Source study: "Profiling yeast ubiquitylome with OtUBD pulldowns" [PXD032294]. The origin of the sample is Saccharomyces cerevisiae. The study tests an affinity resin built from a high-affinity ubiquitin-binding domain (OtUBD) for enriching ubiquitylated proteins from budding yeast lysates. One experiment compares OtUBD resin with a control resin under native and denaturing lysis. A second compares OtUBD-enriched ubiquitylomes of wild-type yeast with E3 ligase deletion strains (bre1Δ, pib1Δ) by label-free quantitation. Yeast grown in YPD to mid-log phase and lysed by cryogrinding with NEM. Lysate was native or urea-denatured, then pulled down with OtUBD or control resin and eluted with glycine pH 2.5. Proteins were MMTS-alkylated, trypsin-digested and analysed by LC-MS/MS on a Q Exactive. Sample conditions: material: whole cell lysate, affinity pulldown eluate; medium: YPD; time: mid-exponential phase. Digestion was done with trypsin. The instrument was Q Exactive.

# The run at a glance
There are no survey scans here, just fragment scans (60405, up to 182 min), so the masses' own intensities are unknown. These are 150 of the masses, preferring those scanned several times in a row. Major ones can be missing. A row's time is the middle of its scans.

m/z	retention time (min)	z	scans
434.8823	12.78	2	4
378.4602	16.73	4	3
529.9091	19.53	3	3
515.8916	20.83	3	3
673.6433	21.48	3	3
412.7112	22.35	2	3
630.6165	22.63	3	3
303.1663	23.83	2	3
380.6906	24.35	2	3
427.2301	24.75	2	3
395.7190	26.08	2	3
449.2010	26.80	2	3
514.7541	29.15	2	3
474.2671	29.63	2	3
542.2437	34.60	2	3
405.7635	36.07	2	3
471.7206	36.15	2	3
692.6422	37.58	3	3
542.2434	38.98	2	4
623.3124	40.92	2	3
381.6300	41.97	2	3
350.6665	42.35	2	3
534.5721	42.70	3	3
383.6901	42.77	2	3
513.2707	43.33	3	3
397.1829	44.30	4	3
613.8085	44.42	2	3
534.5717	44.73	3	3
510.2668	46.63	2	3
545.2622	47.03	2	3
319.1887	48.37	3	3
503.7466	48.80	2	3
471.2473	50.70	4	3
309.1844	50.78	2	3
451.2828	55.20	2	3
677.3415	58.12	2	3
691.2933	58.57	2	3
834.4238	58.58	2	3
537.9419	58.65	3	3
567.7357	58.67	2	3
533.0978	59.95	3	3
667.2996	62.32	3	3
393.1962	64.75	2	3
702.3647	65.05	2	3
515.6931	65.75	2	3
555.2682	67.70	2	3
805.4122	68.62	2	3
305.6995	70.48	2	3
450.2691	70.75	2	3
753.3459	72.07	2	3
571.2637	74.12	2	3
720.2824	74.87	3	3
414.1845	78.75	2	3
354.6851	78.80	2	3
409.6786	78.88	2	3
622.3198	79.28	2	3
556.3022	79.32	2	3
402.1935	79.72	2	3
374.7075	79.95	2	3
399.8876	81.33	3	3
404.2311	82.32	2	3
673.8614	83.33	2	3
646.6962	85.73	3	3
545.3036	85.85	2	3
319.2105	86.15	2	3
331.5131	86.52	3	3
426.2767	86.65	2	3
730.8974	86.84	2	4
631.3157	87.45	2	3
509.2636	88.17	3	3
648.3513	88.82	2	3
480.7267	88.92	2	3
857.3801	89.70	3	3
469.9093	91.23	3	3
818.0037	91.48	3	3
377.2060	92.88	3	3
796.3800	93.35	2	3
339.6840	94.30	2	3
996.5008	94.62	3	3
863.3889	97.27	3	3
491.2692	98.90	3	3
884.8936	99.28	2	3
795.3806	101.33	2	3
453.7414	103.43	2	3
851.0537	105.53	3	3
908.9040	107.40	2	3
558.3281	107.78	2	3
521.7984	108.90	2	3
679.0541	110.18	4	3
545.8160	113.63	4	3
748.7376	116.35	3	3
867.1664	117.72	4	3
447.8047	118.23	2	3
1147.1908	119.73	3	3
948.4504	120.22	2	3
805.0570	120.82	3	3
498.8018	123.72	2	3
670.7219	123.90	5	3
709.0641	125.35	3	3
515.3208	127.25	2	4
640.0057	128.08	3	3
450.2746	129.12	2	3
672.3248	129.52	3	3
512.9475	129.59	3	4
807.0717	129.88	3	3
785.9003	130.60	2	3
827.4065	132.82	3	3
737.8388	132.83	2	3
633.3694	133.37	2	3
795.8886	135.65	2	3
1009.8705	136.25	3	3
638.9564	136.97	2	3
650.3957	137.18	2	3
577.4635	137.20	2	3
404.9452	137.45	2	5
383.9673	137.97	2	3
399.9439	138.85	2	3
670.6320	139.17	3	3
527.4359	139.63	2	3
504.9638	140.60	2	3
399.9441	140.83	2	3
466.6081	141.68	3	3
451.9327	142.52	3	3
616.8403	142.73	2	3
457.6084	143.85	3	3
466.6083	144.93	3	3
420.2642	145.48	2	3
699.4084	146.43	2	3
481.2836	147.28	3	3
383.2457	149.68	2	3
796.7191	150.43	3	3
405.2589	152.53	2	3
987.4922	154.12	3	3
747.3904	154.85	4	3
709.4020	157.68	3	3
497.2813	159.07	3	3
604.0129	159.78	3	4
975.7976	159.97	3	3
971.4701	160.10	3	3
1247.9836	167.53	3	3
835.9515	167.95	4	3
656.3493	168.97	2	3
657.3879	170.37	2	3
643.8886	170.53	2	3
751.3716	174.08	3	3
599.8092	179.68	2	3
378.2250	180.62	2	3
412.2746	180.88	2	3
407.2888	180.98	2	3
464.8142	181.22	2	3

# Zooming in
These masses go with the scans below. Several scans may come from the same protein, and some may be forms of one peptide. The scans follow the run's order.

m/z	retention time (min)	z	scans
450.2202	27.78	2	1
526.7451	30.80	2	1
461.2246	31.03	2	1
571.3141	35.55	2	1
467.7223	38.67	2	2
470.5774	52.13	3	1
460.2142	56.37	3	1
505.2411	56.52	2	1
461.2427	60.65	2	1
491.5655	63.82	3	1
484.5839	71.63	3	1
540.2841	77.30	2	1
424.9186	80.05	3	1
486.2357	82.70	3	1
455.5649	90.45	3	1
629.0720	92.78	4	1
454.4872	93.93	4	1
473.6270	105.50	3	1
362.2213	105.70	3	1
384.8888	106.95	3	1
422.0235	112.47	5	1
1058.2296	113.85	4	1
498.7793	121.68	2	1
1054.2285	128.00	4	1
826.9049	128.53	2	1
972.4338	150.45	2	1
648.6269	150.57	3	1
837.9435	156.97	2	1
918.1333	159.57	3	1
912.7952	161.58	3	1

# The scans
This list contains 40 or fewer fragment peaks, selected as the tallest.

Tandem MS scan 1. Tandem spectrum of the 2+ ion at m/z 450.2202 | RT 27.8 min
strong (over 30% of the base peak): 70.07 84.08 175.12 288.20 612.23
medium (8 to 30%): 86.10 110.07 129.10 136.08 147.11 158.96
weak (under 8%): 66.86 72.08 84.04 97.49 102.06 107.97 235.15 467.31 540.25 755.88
Fragment ions: {"84.04": "a1", "86.10": "imm L/I", "175.12": "y1", "288.20": "y2", "612.23": "b5"}
Peptide candidates:
* (pyro)-QRDNDIR	80%
Source protein: Protein MRH1 (MRH1, Q12117), if the peptide is right

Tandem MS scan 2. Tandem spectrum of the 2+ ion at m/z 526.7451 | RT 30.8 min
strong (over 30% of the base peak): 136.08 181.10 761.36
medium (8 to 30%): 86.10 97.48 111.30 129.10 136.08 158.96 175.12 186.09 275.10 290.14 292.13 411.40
Fragment ions: {"136.08": "imm Y", "175.12": "y1", "275.10": "b2-NH3", "290.14": "y2", "292.13": "b2", "761.36": "y6"}
Peptide candidates:
* YQPMKDDR	90%
Source protein: Flavin carrier protein 2 (FLC2, P39719)

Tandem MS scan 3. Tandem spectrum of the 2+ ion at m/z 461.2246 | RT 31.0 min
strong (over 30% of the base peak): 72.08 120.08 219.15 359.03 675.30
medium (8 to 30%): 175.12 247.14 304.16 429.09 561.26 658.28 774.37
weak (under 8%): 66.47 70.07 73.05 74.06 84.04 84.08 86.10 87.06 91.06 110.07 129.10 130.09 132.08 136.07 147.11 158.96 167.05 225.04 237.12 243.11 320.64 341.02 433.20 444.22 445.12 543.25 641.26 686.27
Fragment ions: {"72.08": "imm V", "84.04": "imm E-H2O", "87.06": "imm N", "120.08": "imm F", "175.12": "y1", "219.15": "a2", "243.11": "NQ internal", "247.14": "b2", "304.16": "y2", "433.20": "y3", "543.25": "y4-H2O", "561.26": "y4", "658.28": "y5-NH3", "675.30": "y5", "774.37": "y6"}
Peptide candidates:
* FVNQEER	99%
Source protein: Transaminated amino acid decarboxylase (ARO10, Q06408)

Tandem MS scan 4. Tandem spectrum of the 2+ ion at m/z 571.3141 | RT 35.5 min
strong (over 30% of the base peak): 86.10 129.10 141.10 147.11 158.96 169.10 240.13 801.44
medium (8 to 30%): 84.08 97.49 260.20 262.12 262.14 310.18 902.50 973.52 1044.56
Fragment ions: {"84.08": "imm K-NH3", "86.10": "imm L/I", "129.10": "y1-H2O", "141.10": "a2", "147.11": "y1", "169.10": "b2", "240.13": "b3", "262.14": "y2", "801.44": "y7", "902.50": "y8", "973.52": "y9", "1044.56": "y10"}
Peptide candidates:
* PAATPNLSKDK	99%
Source protein: Protein MRH1 (MRH1, Q12117)

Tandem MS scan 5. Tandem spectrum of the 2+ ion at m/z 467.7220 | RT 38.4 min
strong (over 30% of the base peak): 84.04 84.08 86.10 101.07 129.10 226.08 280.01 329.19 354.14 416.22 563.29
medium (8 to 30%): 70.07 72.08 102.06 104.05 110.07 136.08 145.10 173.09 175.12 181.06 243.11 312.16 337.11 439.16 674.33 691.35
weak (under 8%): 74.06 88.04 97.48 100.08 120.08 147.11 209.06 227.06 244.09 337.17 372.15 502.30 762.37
Fragment ions: {"70.07": "imm P", "84.04": "imm E-H2O", "101.07": "imm Q", "102.06": "a1", "120.08": "imm F", "175.12": "y1", "226.08": "b2-H2O", "227.06": "b2-NH3", "243.11": "NQ internal", "244.09": "b2", "312.16": "y3-NH3", "329.19": "y3", "337.17": "y6-H2O 2+", "354.14": "b3-H2O", "372.15": "b3", "416.22": "y4", "563.29": "y5", "674.33": "y6-NH3", "691.35": "y6"}
Peptide candidates:
* ENQFSPGR	99%
Source protein: ER membrane protein complex subunit 1 (EMC1, P25574)

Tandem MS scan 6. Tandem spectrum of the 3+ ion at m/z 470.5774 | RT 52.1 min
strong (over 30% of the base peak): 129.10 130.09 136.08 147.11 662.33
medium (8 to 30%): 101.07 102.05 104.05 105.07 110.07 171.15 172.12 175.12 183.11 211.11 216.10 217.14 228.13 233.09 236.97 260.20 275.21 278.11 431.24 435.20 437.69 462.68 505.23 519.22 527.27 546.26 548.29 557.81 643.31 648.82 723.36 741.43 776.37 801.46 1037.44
Fragment ions: {"101.07": "imm Q", "102.05": "imm E", "110.07": "imm H", "129.10": "y1-H2O", "130.09": "y1-NH3", "136.08": "imm Y", "147.11": "y1", "211.11": "b2-NH3", "228.13": "b2", "260.20": "y2", "437.69": "b7 2+", "519.22": "b8 2+", "527.27": "y8 2+", "648.82": "y10 2+", "801.46": "y6", "1037.44": "b8"}
Peptide candidates:
* LNEHDHQYLIK	99%
Source protein: ER membrane protein complex subunit 1 (EMC1, P25574)

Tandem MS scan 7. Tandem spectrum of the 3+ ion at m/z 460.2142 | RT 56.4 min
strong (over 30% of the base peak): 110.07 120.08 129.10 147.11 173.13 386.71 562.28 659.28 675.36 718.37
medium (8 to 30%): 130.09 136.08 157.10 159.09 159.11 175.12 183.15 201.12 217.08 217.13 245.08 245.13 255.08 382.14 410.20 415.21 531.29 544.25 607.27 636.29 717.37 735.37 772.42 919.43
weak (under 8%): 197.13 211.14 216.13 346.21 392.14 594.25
Fragment ions: {"110.07": "imm H", "120.08": "imm F", "129.10": "y1-H2O", "130.09": "y1-NH3", "147.11": "y1", "216.13": "b2", "382.14": "DEH internal", "392.14": "DEF internal", "415.21": "y3", "544.25": "y4", "607.27": "b5", "659.28": "y5", "919.43": "y7"}
Peptide candidates:
* SKDEFIDEHMK	99%
Source protein: Protein MSN5 (MSN5, P52918)

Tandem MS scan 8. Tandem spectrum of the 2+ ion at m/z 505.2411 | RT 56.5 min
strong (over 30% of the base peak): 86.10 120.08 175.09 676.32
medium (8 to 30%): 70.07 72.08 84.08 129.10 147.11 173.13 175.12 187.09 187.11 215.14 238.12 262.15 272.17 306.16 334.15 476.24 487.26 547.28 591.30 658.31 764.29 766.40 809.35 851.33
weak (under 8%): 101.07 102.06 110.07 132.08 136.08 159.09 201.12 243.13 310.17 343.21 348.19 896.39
Fragment ions: {"84.08": "imm K-NH3", "102.06": "imm E", "120.08": "imm F", "129.10": "y1-H2O", "147.11": "y1", "159.09": "imm W", "306.16": "a2", "334.15": "b2", "348.19": "y3", "476.24": "y5", "547.28": "y6", "658.31": "y7-H2O", "676.32": "y7"}
Peptide candidates:
* FWEAGASNK	99%
Source protein: Protein MSN5 (MSN5, P52918)

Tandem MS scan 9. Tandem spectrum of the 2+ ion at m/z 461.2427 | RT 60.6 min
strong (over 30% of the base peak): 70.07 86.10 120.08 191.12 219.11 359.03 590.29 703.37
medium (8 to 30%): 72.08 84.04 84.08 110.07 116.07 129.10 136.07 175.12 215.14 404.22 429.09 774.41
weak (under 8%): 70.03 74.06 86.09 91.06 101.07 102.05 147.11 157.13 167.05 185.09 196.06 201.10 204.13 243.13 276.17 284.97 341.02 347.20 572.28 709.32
Fragment ions: {"74.06": "imm T", "84.04": "imm E-H2O", "86.10": "imm L/I", "102.05": "imm E", "120.08": "imm F", "175.12": "y1", "191.12": "a2", "201.10": "b2-H2O", "215.14": "IE-CO internal", "219.11": "b2", "243.13": "IE internal", "276.17": "y2", "347.20": "y3", "572.28": "y5-H2O", "590.29": "y5", "703.37": "y6", "774.41": "y7"}
Peptide candidates:
* FAIENATR	99%
Source protein: Pre-rRNA-processing protein PNO1 (PNO1, Q99216)

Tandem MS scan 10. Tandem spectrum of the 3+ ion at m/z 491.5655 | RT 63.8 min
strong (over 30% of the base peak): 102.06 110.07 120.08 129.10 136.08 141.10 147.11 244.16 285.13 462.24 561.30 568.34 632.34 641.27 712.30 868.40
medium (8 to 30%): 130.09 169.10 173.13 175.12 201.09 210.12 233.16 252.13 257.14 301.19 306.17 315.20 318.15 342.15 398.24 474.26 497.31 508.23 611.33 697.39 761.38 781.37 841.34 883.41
Fragment ions: {"102.06": "imm E", "110.07": "imm H", "120.08": "imm F", "129.10": "y1-H2O", "130.09": "y1-NH3", "141.10": "AP-CO internal", "147.11": "y1", "169.10": "AP internal", "201.09": "AE internal", "244.16": "y2", "257.14": "a2", "285.13": "b2", "315.20": "y3", "318.15": "AVM(ox) internal", "342.15": "b3", "398.24": "y4-CH4SO", "462.24": "y4", "497.31": "y5-CH4SO", "508.23": "b5-H2O", "561.30": "y5", "568.34": "y6-CH4SO", "632.34": "y6", "641.27": "b6", "697.39": "y7-CH4SO", "712.30": "b7", "761.38": "y7", "841.34": "b8"}
Peptide candidates:
* HFGPSDAEAVM(ox)APK	99%
Source protein: Protein MRH1 (MRH1, Q12117)

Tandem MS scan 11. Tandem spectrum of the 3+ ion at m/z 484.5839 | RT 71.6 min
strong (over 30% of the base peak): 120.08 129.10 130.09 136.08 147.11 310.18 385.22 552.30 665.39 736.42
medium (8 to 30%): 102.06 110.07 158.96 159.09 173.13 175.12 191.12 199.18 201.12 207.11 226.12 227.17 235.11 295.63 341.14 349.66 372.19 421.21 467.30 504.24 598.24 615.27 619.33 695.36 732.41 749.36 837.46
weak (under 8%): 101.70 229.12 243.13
Fragment ions: {"102.06": "imm E", "129.10": "y1-H2O", "130.09": "y1-NH3", "136.08": "imm Y", "147.11": "y1", "199.18": "LL-CO internal", "226.12": "b2-H2O", "227.17": "LL internal", "235.11": "b4-H2O 2+", "243.13": "LE internal", "310.18": "y2", "349.66": "b6-H2O 2+", "421.21": "y3-H2O", "552.30": "y4", "598.24": "b5-NH3", "615.27": "b5", "665.39": "y5", "736.42": "y6", "837.46": "y7"}
Peptide candidates:
* DKENQTALLEYK	99%
Source protein: Intracellular protein transport protein USO1 (USO1, P25386)

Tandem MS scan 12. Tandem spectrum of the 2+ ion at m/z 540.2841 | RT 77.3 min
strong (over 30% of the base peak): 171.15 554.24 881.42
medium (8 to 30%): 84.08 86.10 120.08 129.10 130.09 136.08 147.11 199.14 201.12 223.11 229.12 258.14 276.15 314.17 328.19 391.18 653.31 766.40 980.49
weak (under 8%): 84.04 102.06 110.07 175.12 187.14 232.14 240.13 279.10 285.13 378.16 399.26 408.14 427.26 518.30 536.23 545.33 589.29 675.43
Fragment ions: {"84.04": "imm E-H2O", "84.08": "imm K-NH3", "86.10": "imm L/I", "102.06": "imm E", "129.10": "y1-H2O", "130.09": "y1-NH3", "136.08": "imm Y", "147.11": "y1", "171.15": "a2", "199.14": "b2", "201.12": "DL-CO internal", "229.12": "DL internal", "258.14": "y2-H2O", "276.15": "y2", "279.10": "YD internal", "314.17": "b3", "328.19": "VDL internal", "378.16": "VYD internal", "391.18": "y3", "399.26": "a4", "408.14": "YDE internal", "427.26": "b4", "536.23": "y4-H2O", "554.24": "y4", "653.31": "y5", "766.40": "y6", "881.42": "y7", "980.49": "y8"}
Peptide candidates:
* VVDLVYDEK	99%
Source protein: Uncharacterized endoplasmic reticulum membrane protein YJR015W (YJR015W, P47090)

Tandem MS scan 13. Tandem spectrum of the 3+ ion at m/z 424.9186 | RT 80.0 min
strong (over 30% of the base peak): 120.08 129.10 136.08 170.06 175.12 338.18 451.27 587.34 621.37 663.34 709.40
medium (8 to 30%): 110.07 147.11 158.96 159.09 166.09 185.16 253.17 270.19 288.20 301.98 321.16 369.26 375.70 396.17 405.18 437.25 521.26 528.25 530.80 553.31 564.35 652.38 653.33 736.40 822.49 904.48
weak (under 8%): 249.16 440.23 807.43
Fragment ions: {"136.08": "imm Y", "175.12": "y1", "185.16": "a2", "270.19": "LR internal", "321.16": "y2-NH3", "338.18": "y2", "369.26": "b3", "440.23": "RPAN(deam) internal", "451.27": "y3", "530.80": "y9 2+", "564.35": "y4", "587.34": "y10 2+", "621.37": "y5", "652.38": "b6", "709.40": "b7", "736.40": "y6", "822.49": "b8", "904.48": "y8"}
Peptide candidates:
* VLRPAN(deam)GLIYR	99%
Source protein: Uncharacterized endoplasmic reticulum membrane protein YJR015W (YJR015W, P47090)

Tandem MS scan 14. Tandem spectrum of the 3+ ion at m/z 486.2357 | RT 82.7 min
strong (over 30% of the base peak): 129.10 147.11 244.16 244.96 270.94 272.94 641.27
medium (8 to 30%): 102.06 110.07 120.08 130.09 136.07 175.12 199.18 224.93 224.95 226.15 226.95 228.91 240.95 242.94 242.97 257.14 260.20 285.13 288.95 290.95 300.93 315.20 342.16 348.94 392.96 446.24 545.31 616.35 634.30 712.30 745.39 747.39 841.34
Compared with scan 10, this peptide measures about 15.99 Da lighter. Shared peaks include that scan's b2, b3, b6, b7, b8, y1, y2 and y3. Moved by the same mass: scan 10's y4 to 446.24, y5 to 545.31, y6 to 616.35, y7 to 745.39.
Fragment ions: {"102.06": "imm E", "110.07": "imm H", "120.08": "imm F", "129.10": "y1-H2O", "130.09": "y1-NH3", "147.11": "y1", "226.15": "y2-H2O", "244.16": "y2", "257.14": "a2", "285.13": "b2", "315.20": "y3", "342.16": "b3", "446.24": "y4", "545.31": "y5", "616.35": "y6", "641.27": "b6", "712.30": "b7", "745.39": "y7", "841.34": "b8"}
Peptide candidates:
* HFGPSDAEAVMAPK	99%
Source protein: Protein MRH1 (MRH1, Q12117)

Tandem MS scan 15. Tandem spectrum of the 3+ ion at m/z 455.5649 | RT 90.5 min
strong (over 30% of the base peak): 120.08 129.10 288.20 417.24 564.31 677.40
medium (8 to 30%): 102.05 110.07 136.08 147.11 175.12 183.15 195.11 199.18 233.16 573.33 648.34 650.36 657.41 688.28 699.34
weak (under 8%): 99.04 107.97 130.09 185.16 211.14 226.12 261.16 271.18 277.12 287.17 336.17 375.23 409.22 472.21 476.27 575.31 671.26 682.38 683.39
Fragment ions: {"102.05": "imm E", "120.08": "imm F", "175.12": "y1", "226.12": "b2-NH3", "233.16": "LF-CO internal", "261.16": "LF internal", "271.18": "y2-NH3", "277.12": "FE internal", "288.20": "y2", "417.24": "y3", "472.21": "b4", "564.31": "y4", "671.26": "b6-NH3", "677.40": "y5", "688.28": "b6"}
Peptide candidates:
* NKNDSELFELR	99%
Source protein: Flavin carrier protein 2 (FLC2, P39719)

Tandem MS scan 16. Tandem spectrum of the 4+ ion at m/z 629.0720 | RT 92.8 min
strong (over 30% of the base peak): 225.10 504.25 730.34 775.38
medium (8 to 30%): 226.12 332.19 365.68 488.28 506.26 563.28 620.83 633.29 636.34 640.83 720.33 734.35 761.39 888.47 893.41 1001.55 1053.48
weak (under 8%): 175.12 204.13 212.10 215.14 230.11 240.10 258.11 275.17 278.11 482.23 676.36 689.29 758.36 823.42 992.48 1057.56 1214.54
Fragment ions: {"175.12": "y1", "212.10": "PN internal", "225.10": "b2", "365.68": "y7 2+", "482.23": "b5", "504.25": "y5", "633.29": "y6", "640.83": "b12 2+", "730.34": "y7", "761.39": "b14 2+", "893.41": "y8", "992.48": "y9"}
Peptide candidates:
* SHGLSPNLLHSHIQVYPEGSGQR	90%
Source protein: Dolichyl-phosphate-mannose--protein mannosyltransferase 6 (PMT6, P42934)

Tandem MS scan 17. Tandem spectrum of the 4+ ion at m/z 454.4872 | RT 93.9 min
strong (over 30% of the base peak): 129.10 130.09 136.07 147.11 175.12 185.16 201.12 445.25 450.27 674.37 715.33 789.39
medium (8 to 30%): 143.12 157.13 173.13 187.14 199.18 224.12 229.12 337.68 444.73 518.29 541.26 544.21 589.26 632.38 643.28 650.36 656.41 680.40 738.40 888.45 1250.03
Fragment ions: {"129.10": "y1-H2O", "130.09": "y1-NH3", "147.11": "y1", "201.12": "a2", "229.12": "b2", "337.68": "y6 2+", "444.73": "y8 2+", "450.27": "y4", "715.33": "b6", "789.39": "y7", "888.45": "y8"}
Peptide candidates:
* DIKDENVIVDSHGFVK	90%
Source protein: Serine/threonine-protein kinase PSK2 (PSK2, Q08217)

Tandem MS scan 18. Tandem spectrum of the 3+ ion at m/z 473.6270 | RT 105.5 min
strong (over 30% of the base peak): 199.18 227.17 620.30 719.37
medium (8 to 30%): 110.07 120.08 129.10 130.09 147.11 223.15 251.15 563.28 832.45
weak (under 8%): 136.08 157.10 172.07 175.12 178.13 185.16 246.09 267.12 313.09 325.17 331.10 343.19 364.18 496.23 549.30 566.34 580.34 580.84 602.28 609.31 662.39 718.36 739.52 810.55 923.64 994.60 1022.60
Fragment ions: {"110.07": "imm H", "129.10": "y1-H2O", "130.09": "y1-NH3", "147.11": "y1", "223.15": "a2", "251.15": "b2", "364.18": "b3-H2O", "496.23": "b4", "580.34": "b10 2+", "580.84": "b10 2+ iso1", "609.31": "b5", "739.52": "y6", "810.55": "y7", "923.64": "y8"}
Peptide candidates:
* HIMNIAIRPILK	99%
Source protein: Protein MSN5 (MSN5, P52918)

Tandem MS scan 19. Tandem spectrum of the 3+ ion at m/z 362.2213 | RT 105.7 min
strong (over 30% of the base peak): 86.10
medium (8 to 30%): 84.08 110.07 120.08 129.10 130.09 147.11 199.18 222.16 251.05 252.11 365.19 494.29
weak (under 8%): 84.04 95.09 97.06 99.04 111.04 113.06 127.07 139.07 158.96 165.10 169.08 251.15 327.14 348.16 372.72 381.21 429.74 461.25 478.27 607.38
Fragment ions: {"84.08": "imm K-NH3", "86.10": "imm L/I", "110.07": "imm H", "120.08": "imm F", "129.10": "y1-H2O", "130.09": "y1-NH3", "147.11": "y1", "199.18": "a2", "251.15": "HL internal", "252.11": "NH internal", "365.19": "LNH internal", "372.72": "y6 2+", "381.21": "y3", "429.74": "y7 2+", "461.25": "b4-NH3", "478.27": "b4", "494.29": "y4", "607.38": "y5"}
Peptide candidates:
* LLNHLISFK	99%
Source protein: Protein MSN5 (MSN5, P52918)

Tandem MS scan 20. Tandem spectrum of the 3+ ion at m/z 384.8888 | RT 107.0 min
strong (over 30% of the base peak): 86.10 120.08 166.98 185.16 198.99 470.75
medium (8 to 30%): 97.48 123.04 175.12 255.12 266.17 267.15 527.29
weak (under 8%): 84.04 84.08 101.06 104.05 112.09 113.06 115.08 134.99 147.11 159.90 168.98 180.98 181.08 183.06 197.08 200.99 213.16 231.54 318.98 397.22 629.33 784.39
Fragment ions: {"86.10": "imm L/I", "112.09": "imm R-NH3", "120.08": "imm F", "175.12": "y1", "185.16": "a2", "213.16": "b2", "266.17": "y4 2+", "397.22": "y6 2+", "470.75": "y7 2+", "527.29": "y8 2+", "629.33": "y5-NH3"}
Peptide candidates:
* VIFFDVTRR	99%
Source protein: Uncharacterized endoplasmic reticulum membrane protein YJR015W (YJR015W, P47090)

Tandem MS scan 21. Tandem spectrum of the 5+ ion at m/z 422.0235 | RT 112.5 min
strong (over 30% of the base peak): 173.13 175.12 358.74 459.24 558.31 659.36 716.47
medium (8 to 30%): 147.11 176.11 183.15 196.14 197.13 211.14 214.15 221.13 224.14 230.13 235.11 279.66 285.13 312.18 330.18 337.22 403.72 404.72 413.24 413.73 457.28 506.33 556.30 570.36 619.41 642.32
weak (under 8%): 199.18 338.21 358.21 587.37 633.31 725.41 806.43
Fragment ions: none
Peptide candidates: unknown

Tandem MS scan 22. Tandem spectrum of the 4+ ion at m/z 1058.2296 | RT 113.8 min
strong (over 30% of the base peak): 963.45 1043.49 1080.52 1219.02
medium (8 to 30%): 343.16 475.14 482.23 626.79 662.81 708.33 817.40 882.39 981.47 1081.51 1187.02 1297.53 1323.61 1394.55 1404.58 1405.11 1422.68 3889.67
Fragment ions: {"343.16": "b3", "475.14": "PDM(ox)D internal", "482.23": "b9-H2O 2+", "626.79": "b12 2+", "708.33": "b6", "817.40": "y7", "882.39": "b8", "963.45": "b9-H2O", "981.47": "b9", "1043.49": "y9", "1080.52": "b10", "1219.02": "y22 2+", "1323.61": "b13", "1404.58": "y26 2+", "1422.68": "b14"}
Peptide candidates:
* NDIHDLSSVVGDAVSQGVPDM(ox)DGQTTDSSKDPEPNSEDKK	90%
Source protein: Uncharacterized endoplasmic reticulum membrane protein YJR015W (YJR015W, P47090)

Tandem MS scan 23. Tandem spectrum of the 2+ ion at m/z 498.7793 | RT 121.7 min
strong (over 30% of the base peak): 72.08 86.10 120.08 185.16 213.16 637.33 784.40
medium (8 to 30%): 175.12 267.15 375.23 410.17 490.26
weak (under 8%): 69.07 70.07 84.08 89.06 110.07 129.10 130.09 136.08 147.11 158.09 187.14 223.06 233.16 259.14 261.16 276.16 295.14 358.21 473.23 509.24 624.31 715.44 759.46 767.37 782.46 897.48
Fragment ions: {"72.08": "imm V", "86.10": "imm L/I", "120.08": "imm F", "158.09": "y1-NH3", "175.12": "y1", "185.16": "a2", "213.16": "b2", "233.16": "IF-CO internal", "259.14": "y2-NH3", "261.16": "IF internal", "267.15": "FF-CO internal", "276.16": "y2", "295.14": "FF internal", "358.21": "y3-NH3", "375.23": "y3", "410.17": "FFD internal", "473.23": "y4-NH3", "490.26": "y4", "637.33": "y5", "767.37": "y6-NH3", "784.40": "y6", "897.48": "y7"}
Peptide candidates:
* VIFFDVTR	99%
Source protein: Uncharacterized endoplasmic reticulum membrane protein YJR015W (YJR015W, P47090)

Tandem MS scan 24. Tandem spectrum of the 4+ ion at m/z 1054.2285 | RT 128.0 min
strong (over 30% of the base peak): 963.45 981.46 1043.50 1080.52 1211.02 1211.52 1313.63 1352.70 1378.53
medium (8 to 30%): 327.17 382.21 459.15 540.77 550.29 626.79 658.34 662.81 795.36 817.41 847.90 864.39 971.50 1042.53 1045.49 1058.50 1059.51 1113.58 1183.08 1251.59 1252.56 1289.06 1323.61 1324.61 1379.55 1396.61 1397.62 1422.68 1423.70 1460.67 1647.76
Against scan 22, this peptide measures about 16.00 Da lighter. The peaks in common include scan 22's b9, b10, b12 2+, b13, b14, y7 and y9. Moved by the same mass, divided by the ion's charge: scan 22's y22 2+ to 1211.02.
Fragment ions: {"382.21": "QGVP internal", "459.15": "PDMD internal", "540.77": "b10 2+", "626.79": "b12 2+", "795.36": "b7", "817.41": "y7", "847.90": "b17 2+", "864.39": "b8-H2O", "963.45": "b9-H2O", "981.46": "b9", "1043.50": "y9", "1080.52": "b10", "1211.02": "y22 2+", "1211.52": "y22 2+ iso1", "1252.56": "b12", "1289.06": "y24 2+", "1323.61": "b13", "1324.61": "b13 iso1", "1396.61": "y26 2+", "1422.68": "b14", "1460.67": "y13"}
Peptide candidates:
* NDIHDLSSVVGDAVSQGVPDMDGQTTDSSKDPEPNSEDKK	90%
Source protein: Uncharacterized endoplasmic reticulum membrane protein YJR015W (YJR015W, P47090)

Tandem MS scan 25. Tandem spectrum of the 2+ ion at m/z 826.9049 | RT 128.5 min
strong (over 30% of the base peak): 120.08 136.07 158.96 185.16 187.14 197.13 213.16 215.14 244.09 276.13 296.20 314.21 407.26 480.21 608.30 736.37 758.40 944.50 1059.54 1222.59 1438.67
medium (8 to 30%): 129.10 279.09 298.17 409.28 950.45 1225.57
Fragment ions: {"120.08": "imm F", "129.10": "y1-H2O", "136.07": "imm Y", "187.14": "a2", "197.13": "b2-H2O", "215.14": "b2", "298.17": "b3-H2O", "407.26": "y3", "758.40": "y6", "944.50": "y8", "1059.54": "y9", "1222.59": "y10", "1438.67": "y12"}
Peptide candidates:
* LTTDYDSVSTYFIK	90%
Source protein: Aminodeoxychorismate lyase (ABZ2, Q03266)

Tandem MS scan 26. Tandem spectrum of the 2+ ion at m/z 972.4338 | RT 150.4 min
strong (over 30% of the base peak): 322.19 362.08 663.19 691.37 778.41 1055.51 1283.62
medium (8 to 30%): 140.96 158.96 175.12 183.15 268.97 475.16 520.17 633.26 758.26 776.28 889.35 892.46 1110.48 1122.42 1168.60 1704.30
Fragment ions: {"183.15": "a2", "362.08": "PC(mmts)D internal", "475.16": "b4", "663.19": "PC(mmts)DWD internal", "691.37": "y6", "758.26": "b6-H2O", "776.28": "b6", "778.41": "y7", "889.35": "b7", "892.46": "y8", "1055.51": "y9", "1168.60": "y10", "1283.62": "y11"}
Peptide candidates:
* IPC(mmts)DWDIYNSPTFQAK	90%
Source protein: Uncharacterized endoplasmic reticulum membrane protein YJR015W (YJR015W, P47090)

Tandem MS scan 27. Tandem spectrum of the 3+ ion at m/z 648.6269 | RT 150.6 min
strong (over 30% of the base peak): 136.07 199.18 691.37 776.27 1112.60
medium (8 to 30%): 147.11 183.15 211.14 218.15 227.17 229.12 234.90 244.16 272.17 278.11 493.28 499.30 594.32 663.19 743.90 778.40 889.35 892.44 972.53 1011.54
Same neutral mass as scan 26, in a different charge state and at about the same time. Shared peaks include scan 26's b6, b7, y6, y7 and y8.
Fragment ions: {"136.07": "imm Y", "147.11": "y1", "183.15": "a2", "211.14": "b2", "218.15": "y2", "229.12": "DI internal", "278.11": "YN internal", "493.28": "y4", "594.32": "y5", "663.19": "PC(mmts)DWD internal", "691.37": "y6", "776.27": "b6", "778.40": "y7", "889.35": "b7", "892.44": "y8"}
Peptide candidates:
* IPC(mmts)DWDIYNSPTFQAK	99%
Source protein: Uncharacterized endoplasmic reticulum membrane protein YJR015W (YJR015W, P47090)

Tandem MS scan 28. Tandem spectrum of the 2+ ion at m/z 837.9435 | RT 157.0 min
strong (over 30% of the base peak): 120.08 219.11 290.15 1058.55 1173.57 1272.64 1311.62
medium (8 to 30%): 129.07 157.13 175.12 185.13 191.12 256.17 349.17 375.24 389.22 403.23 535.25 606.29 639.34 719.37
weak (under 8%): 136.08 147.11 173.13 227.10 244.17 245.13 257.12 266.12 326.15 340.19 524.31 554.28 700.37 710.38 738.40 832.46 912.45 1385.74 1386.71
Fragment ions: {"120.08": "imm F", "147.11": "y1", "157.13": "AI-CO internal", "185.13": "AI internal", "191.12": "a2", "219.11": "b2", "227.10": "PE internal", "256.17": "AAI internal", "290.15": "b3", "340.19": "PEL internal", "349.17": "y3", "375.24": "a4", "403.23": "b4", "524.31": "PELLA internal", "535.25": "y4", "606.29": "y5", "719.37": "y6", "832.46": "y7", "1058.55": "y9", "1173.57": "y10", "1272.64": "y11", "1385.74": "y12"}
Peptide candidates:
* FAAIVDPELLAWSDK	99%
Source protein: Protein MSN5 (MSN5, P52918)

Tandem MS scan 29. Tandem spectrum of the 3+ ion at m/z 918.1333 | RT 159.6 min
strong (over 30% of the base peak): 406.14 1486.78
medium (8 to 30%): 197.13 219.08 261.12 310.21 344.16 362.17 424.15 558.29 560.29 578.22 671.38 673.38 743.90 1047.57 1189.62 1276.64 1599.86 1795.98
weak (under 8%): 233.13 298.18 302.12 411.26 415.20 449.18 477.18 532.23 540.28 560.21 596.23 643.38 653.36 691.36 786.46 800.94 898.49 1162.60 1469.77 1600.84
Fragment ions: {"197.13": "PV internal", "219.08": "M(ox)A internal", "233.13": "PY-CO internal", "261.12": "PY internal", "298.18": "TPV internal", "310.21": "PVI internal", "344.16": "TPY-H2O internal", "362.17": "TPY internal", "406.14": "b3-H2O", "411.26": "TPVI internal", "424.15": "b3", "477.18": "b4-H2O", "558.29": "PYTPV internal", "560.29": "y4", "578.22": "b5-H2O", "596.23": "b5", "671.38": "PYTPVI internal", "673.38": "y5", "743.90": "y12 2+", "786.46": "y6", "898.49": "y15 2+", "1047.57": "y8", "1162.60": "y9", "1276.64": "y10", "1469.77": "y12-NH3", "1486.78": "y12", "1599.86": "y13", "1795.98": "y15"}
Peptide candidates:
* EFM(ox)ATPYTPVIPINDNFIITHFR	99%
Source protein: ER membrane protein complex subunit 1 (EMC1, P25574)

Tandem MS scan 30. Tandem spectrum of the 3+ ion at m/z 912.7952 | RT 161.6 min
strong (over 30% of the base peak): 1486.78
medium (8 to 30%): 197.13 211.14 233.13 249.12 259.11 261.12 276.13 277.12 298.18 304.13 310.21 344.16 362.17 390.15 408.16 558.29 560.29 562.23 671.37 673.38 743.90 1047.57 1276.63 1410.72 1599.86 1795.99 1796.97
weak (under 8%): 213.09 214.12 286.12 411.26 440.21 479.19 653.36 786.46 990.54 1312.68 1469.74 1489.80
Relative to scan 29, the neutral mass is about 16.01 Da lighter. The peaks in common include scan 29's y5, y6, y8, y10, y12, y12 2+, y13 and y15.
Fragment ions: {"197.13": "PV internal", "211.14": "IP internal", "233.13": "PY-CO internal", "249.12": "a2", "259.11": "b2-H2O", "261.12": "PY internal", "277.12": "b2", "286.12": "MAT-H2O internal", "298.18": "TPV internal", "304.13": "MAT internal", "310.21": "PVI internal", "344.16": "TPY-H2O internal", "362.17": "TPY internal", "390.15": "b3-H2O", "408.16": "b3", "411.26": "TPVI internal", "440.21": "PIND internal", "479.19": "b4", "558.29": "PYTPV internal", "560.29": "y4", "562.23": "b5-H2O", "671.37": "PYTPVI internal", "673.38": "y5", "743.90": "y12 2+", "786.46": "y6", "1047.57": "y8", "1276.63": "y10", "1469.74": "y12-NH3", "1486.78": "y12", "1599.86": "y13", "1795.99": "y15"}
Peptide candidates:
* EFMATPYTPVIPINDNFIITHFR	90%
Source protein: ER membrane protein complex subunit 1 (EMC1, P25574)

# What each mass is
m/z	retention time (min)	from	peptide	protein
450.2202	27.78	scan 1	(pyro)-QRDNDIR (uncertain)	MRH1, if the peptide is right
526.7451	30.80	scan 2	YQPMKDDR	FLC2
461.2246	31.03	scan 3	FVNQEER	ARO10
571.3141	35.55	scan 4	PAATPNLSKDK	MRH1
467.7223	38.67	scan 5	ENQFSPGR	EMC1
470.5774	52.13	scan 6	LNEHDHQYLIK	EMC1
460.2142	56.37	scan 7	SKDEFIDEHMK	MSN5
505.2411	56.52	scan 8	FWEAGASNK	MSN5
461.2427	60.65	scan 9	FAIENATR	PNO1
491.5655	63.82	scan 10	HFGPSDAEAVM(ox)APK	MRH1
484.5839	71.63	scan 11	DKENQTALLEYK	USO1
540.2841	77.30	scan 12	VVDLVYDEK	YJR015W
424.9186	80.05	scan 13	VLRPAN(deam)GLIYR	YJR015W
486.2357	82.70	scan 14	HFGPSDAEAVMAPK	MRH1
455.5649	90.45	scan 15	NKNDSELFELR	FLC2
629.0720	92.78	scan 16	SHGLSPNLLHSHIQVYPEGSGQR	PMT6
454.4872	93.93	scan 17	DIKDENVIVDSHGFVK	PSK2
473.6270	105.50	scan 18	HIMNIAIRPILK	MSN5
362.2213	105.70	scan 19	LLNHLISFK	MSN5
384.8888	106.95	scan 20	VIFFDVTRR	YJR015W
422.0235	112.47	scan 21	unassigned	-
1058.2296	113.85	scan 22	NDIHDLSSVVGDAVSQGVPDM(ox)DGQTTDSSKDPEPNSEDKK	YJR015W
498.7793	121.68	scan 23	VIFFDVTR	YJR015W
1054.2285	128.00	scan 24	NDIHDLSSVVGDAVSQGVPDMDGQTTDSSKDPEPNSEDKK	YJR015W
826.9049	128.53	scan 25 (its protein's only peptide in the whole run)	LTTDYDSVSTYFIK	ABZ2 (rests on one peptide)
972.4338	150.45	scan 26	IPC(mmts)DWDIYNSPTFQAK	YJR015W
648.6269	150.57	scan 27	IPC(mmts)DWDIYNSPTFQAK	YJR015W
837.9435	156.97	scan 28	FAAIVDPELLAWSDK	MSN5
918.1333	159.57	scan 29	EFM(ox)ATPYTPVIPINDNFIITHFR	EMC1
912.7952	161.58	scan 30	EFMATPYTPVIPINDNFIITHFR	EMC1

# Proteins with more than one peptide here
- Scans 2 and 15: 2 peptides of Flavin carrier protein 2 (FLC2, P39719). These scans cover residues 617-624 and 639-649 of its 783 residues.
- Scans 4, 10 and 14: 2 peptides of Protein MRH1 (MRH1, Q12117). These scans cover residues 271-284 and 292-302 of its 320 residues. Scan 1 may belong here too.
- Scans 5, 6, 29 and 30: 3 peptides of ER membrane protein complex subunit 1 (EMC1, P25574). These scans cover residues 269-276, 385-395 and 655-677 of its 760 residues.
- Scans 7, 8, 18, 19 and 28: 5 peptides of Protein MSN5 (MSN5, P52918). These scans cover residues 677-691, 826-845, 917-928 and 1040-1048 of its 1224 residues.
- Scans 12, 13, 20, 22, 23, 24, 26 and 27: 6 peptides of Uncharacterized endoplasmic reticulum membrane protein YJR015W (YJR015W, P47090). These scans cover residues 26-65, 158-173, 186-194, 339-349 and 460-468 of its 510 residues.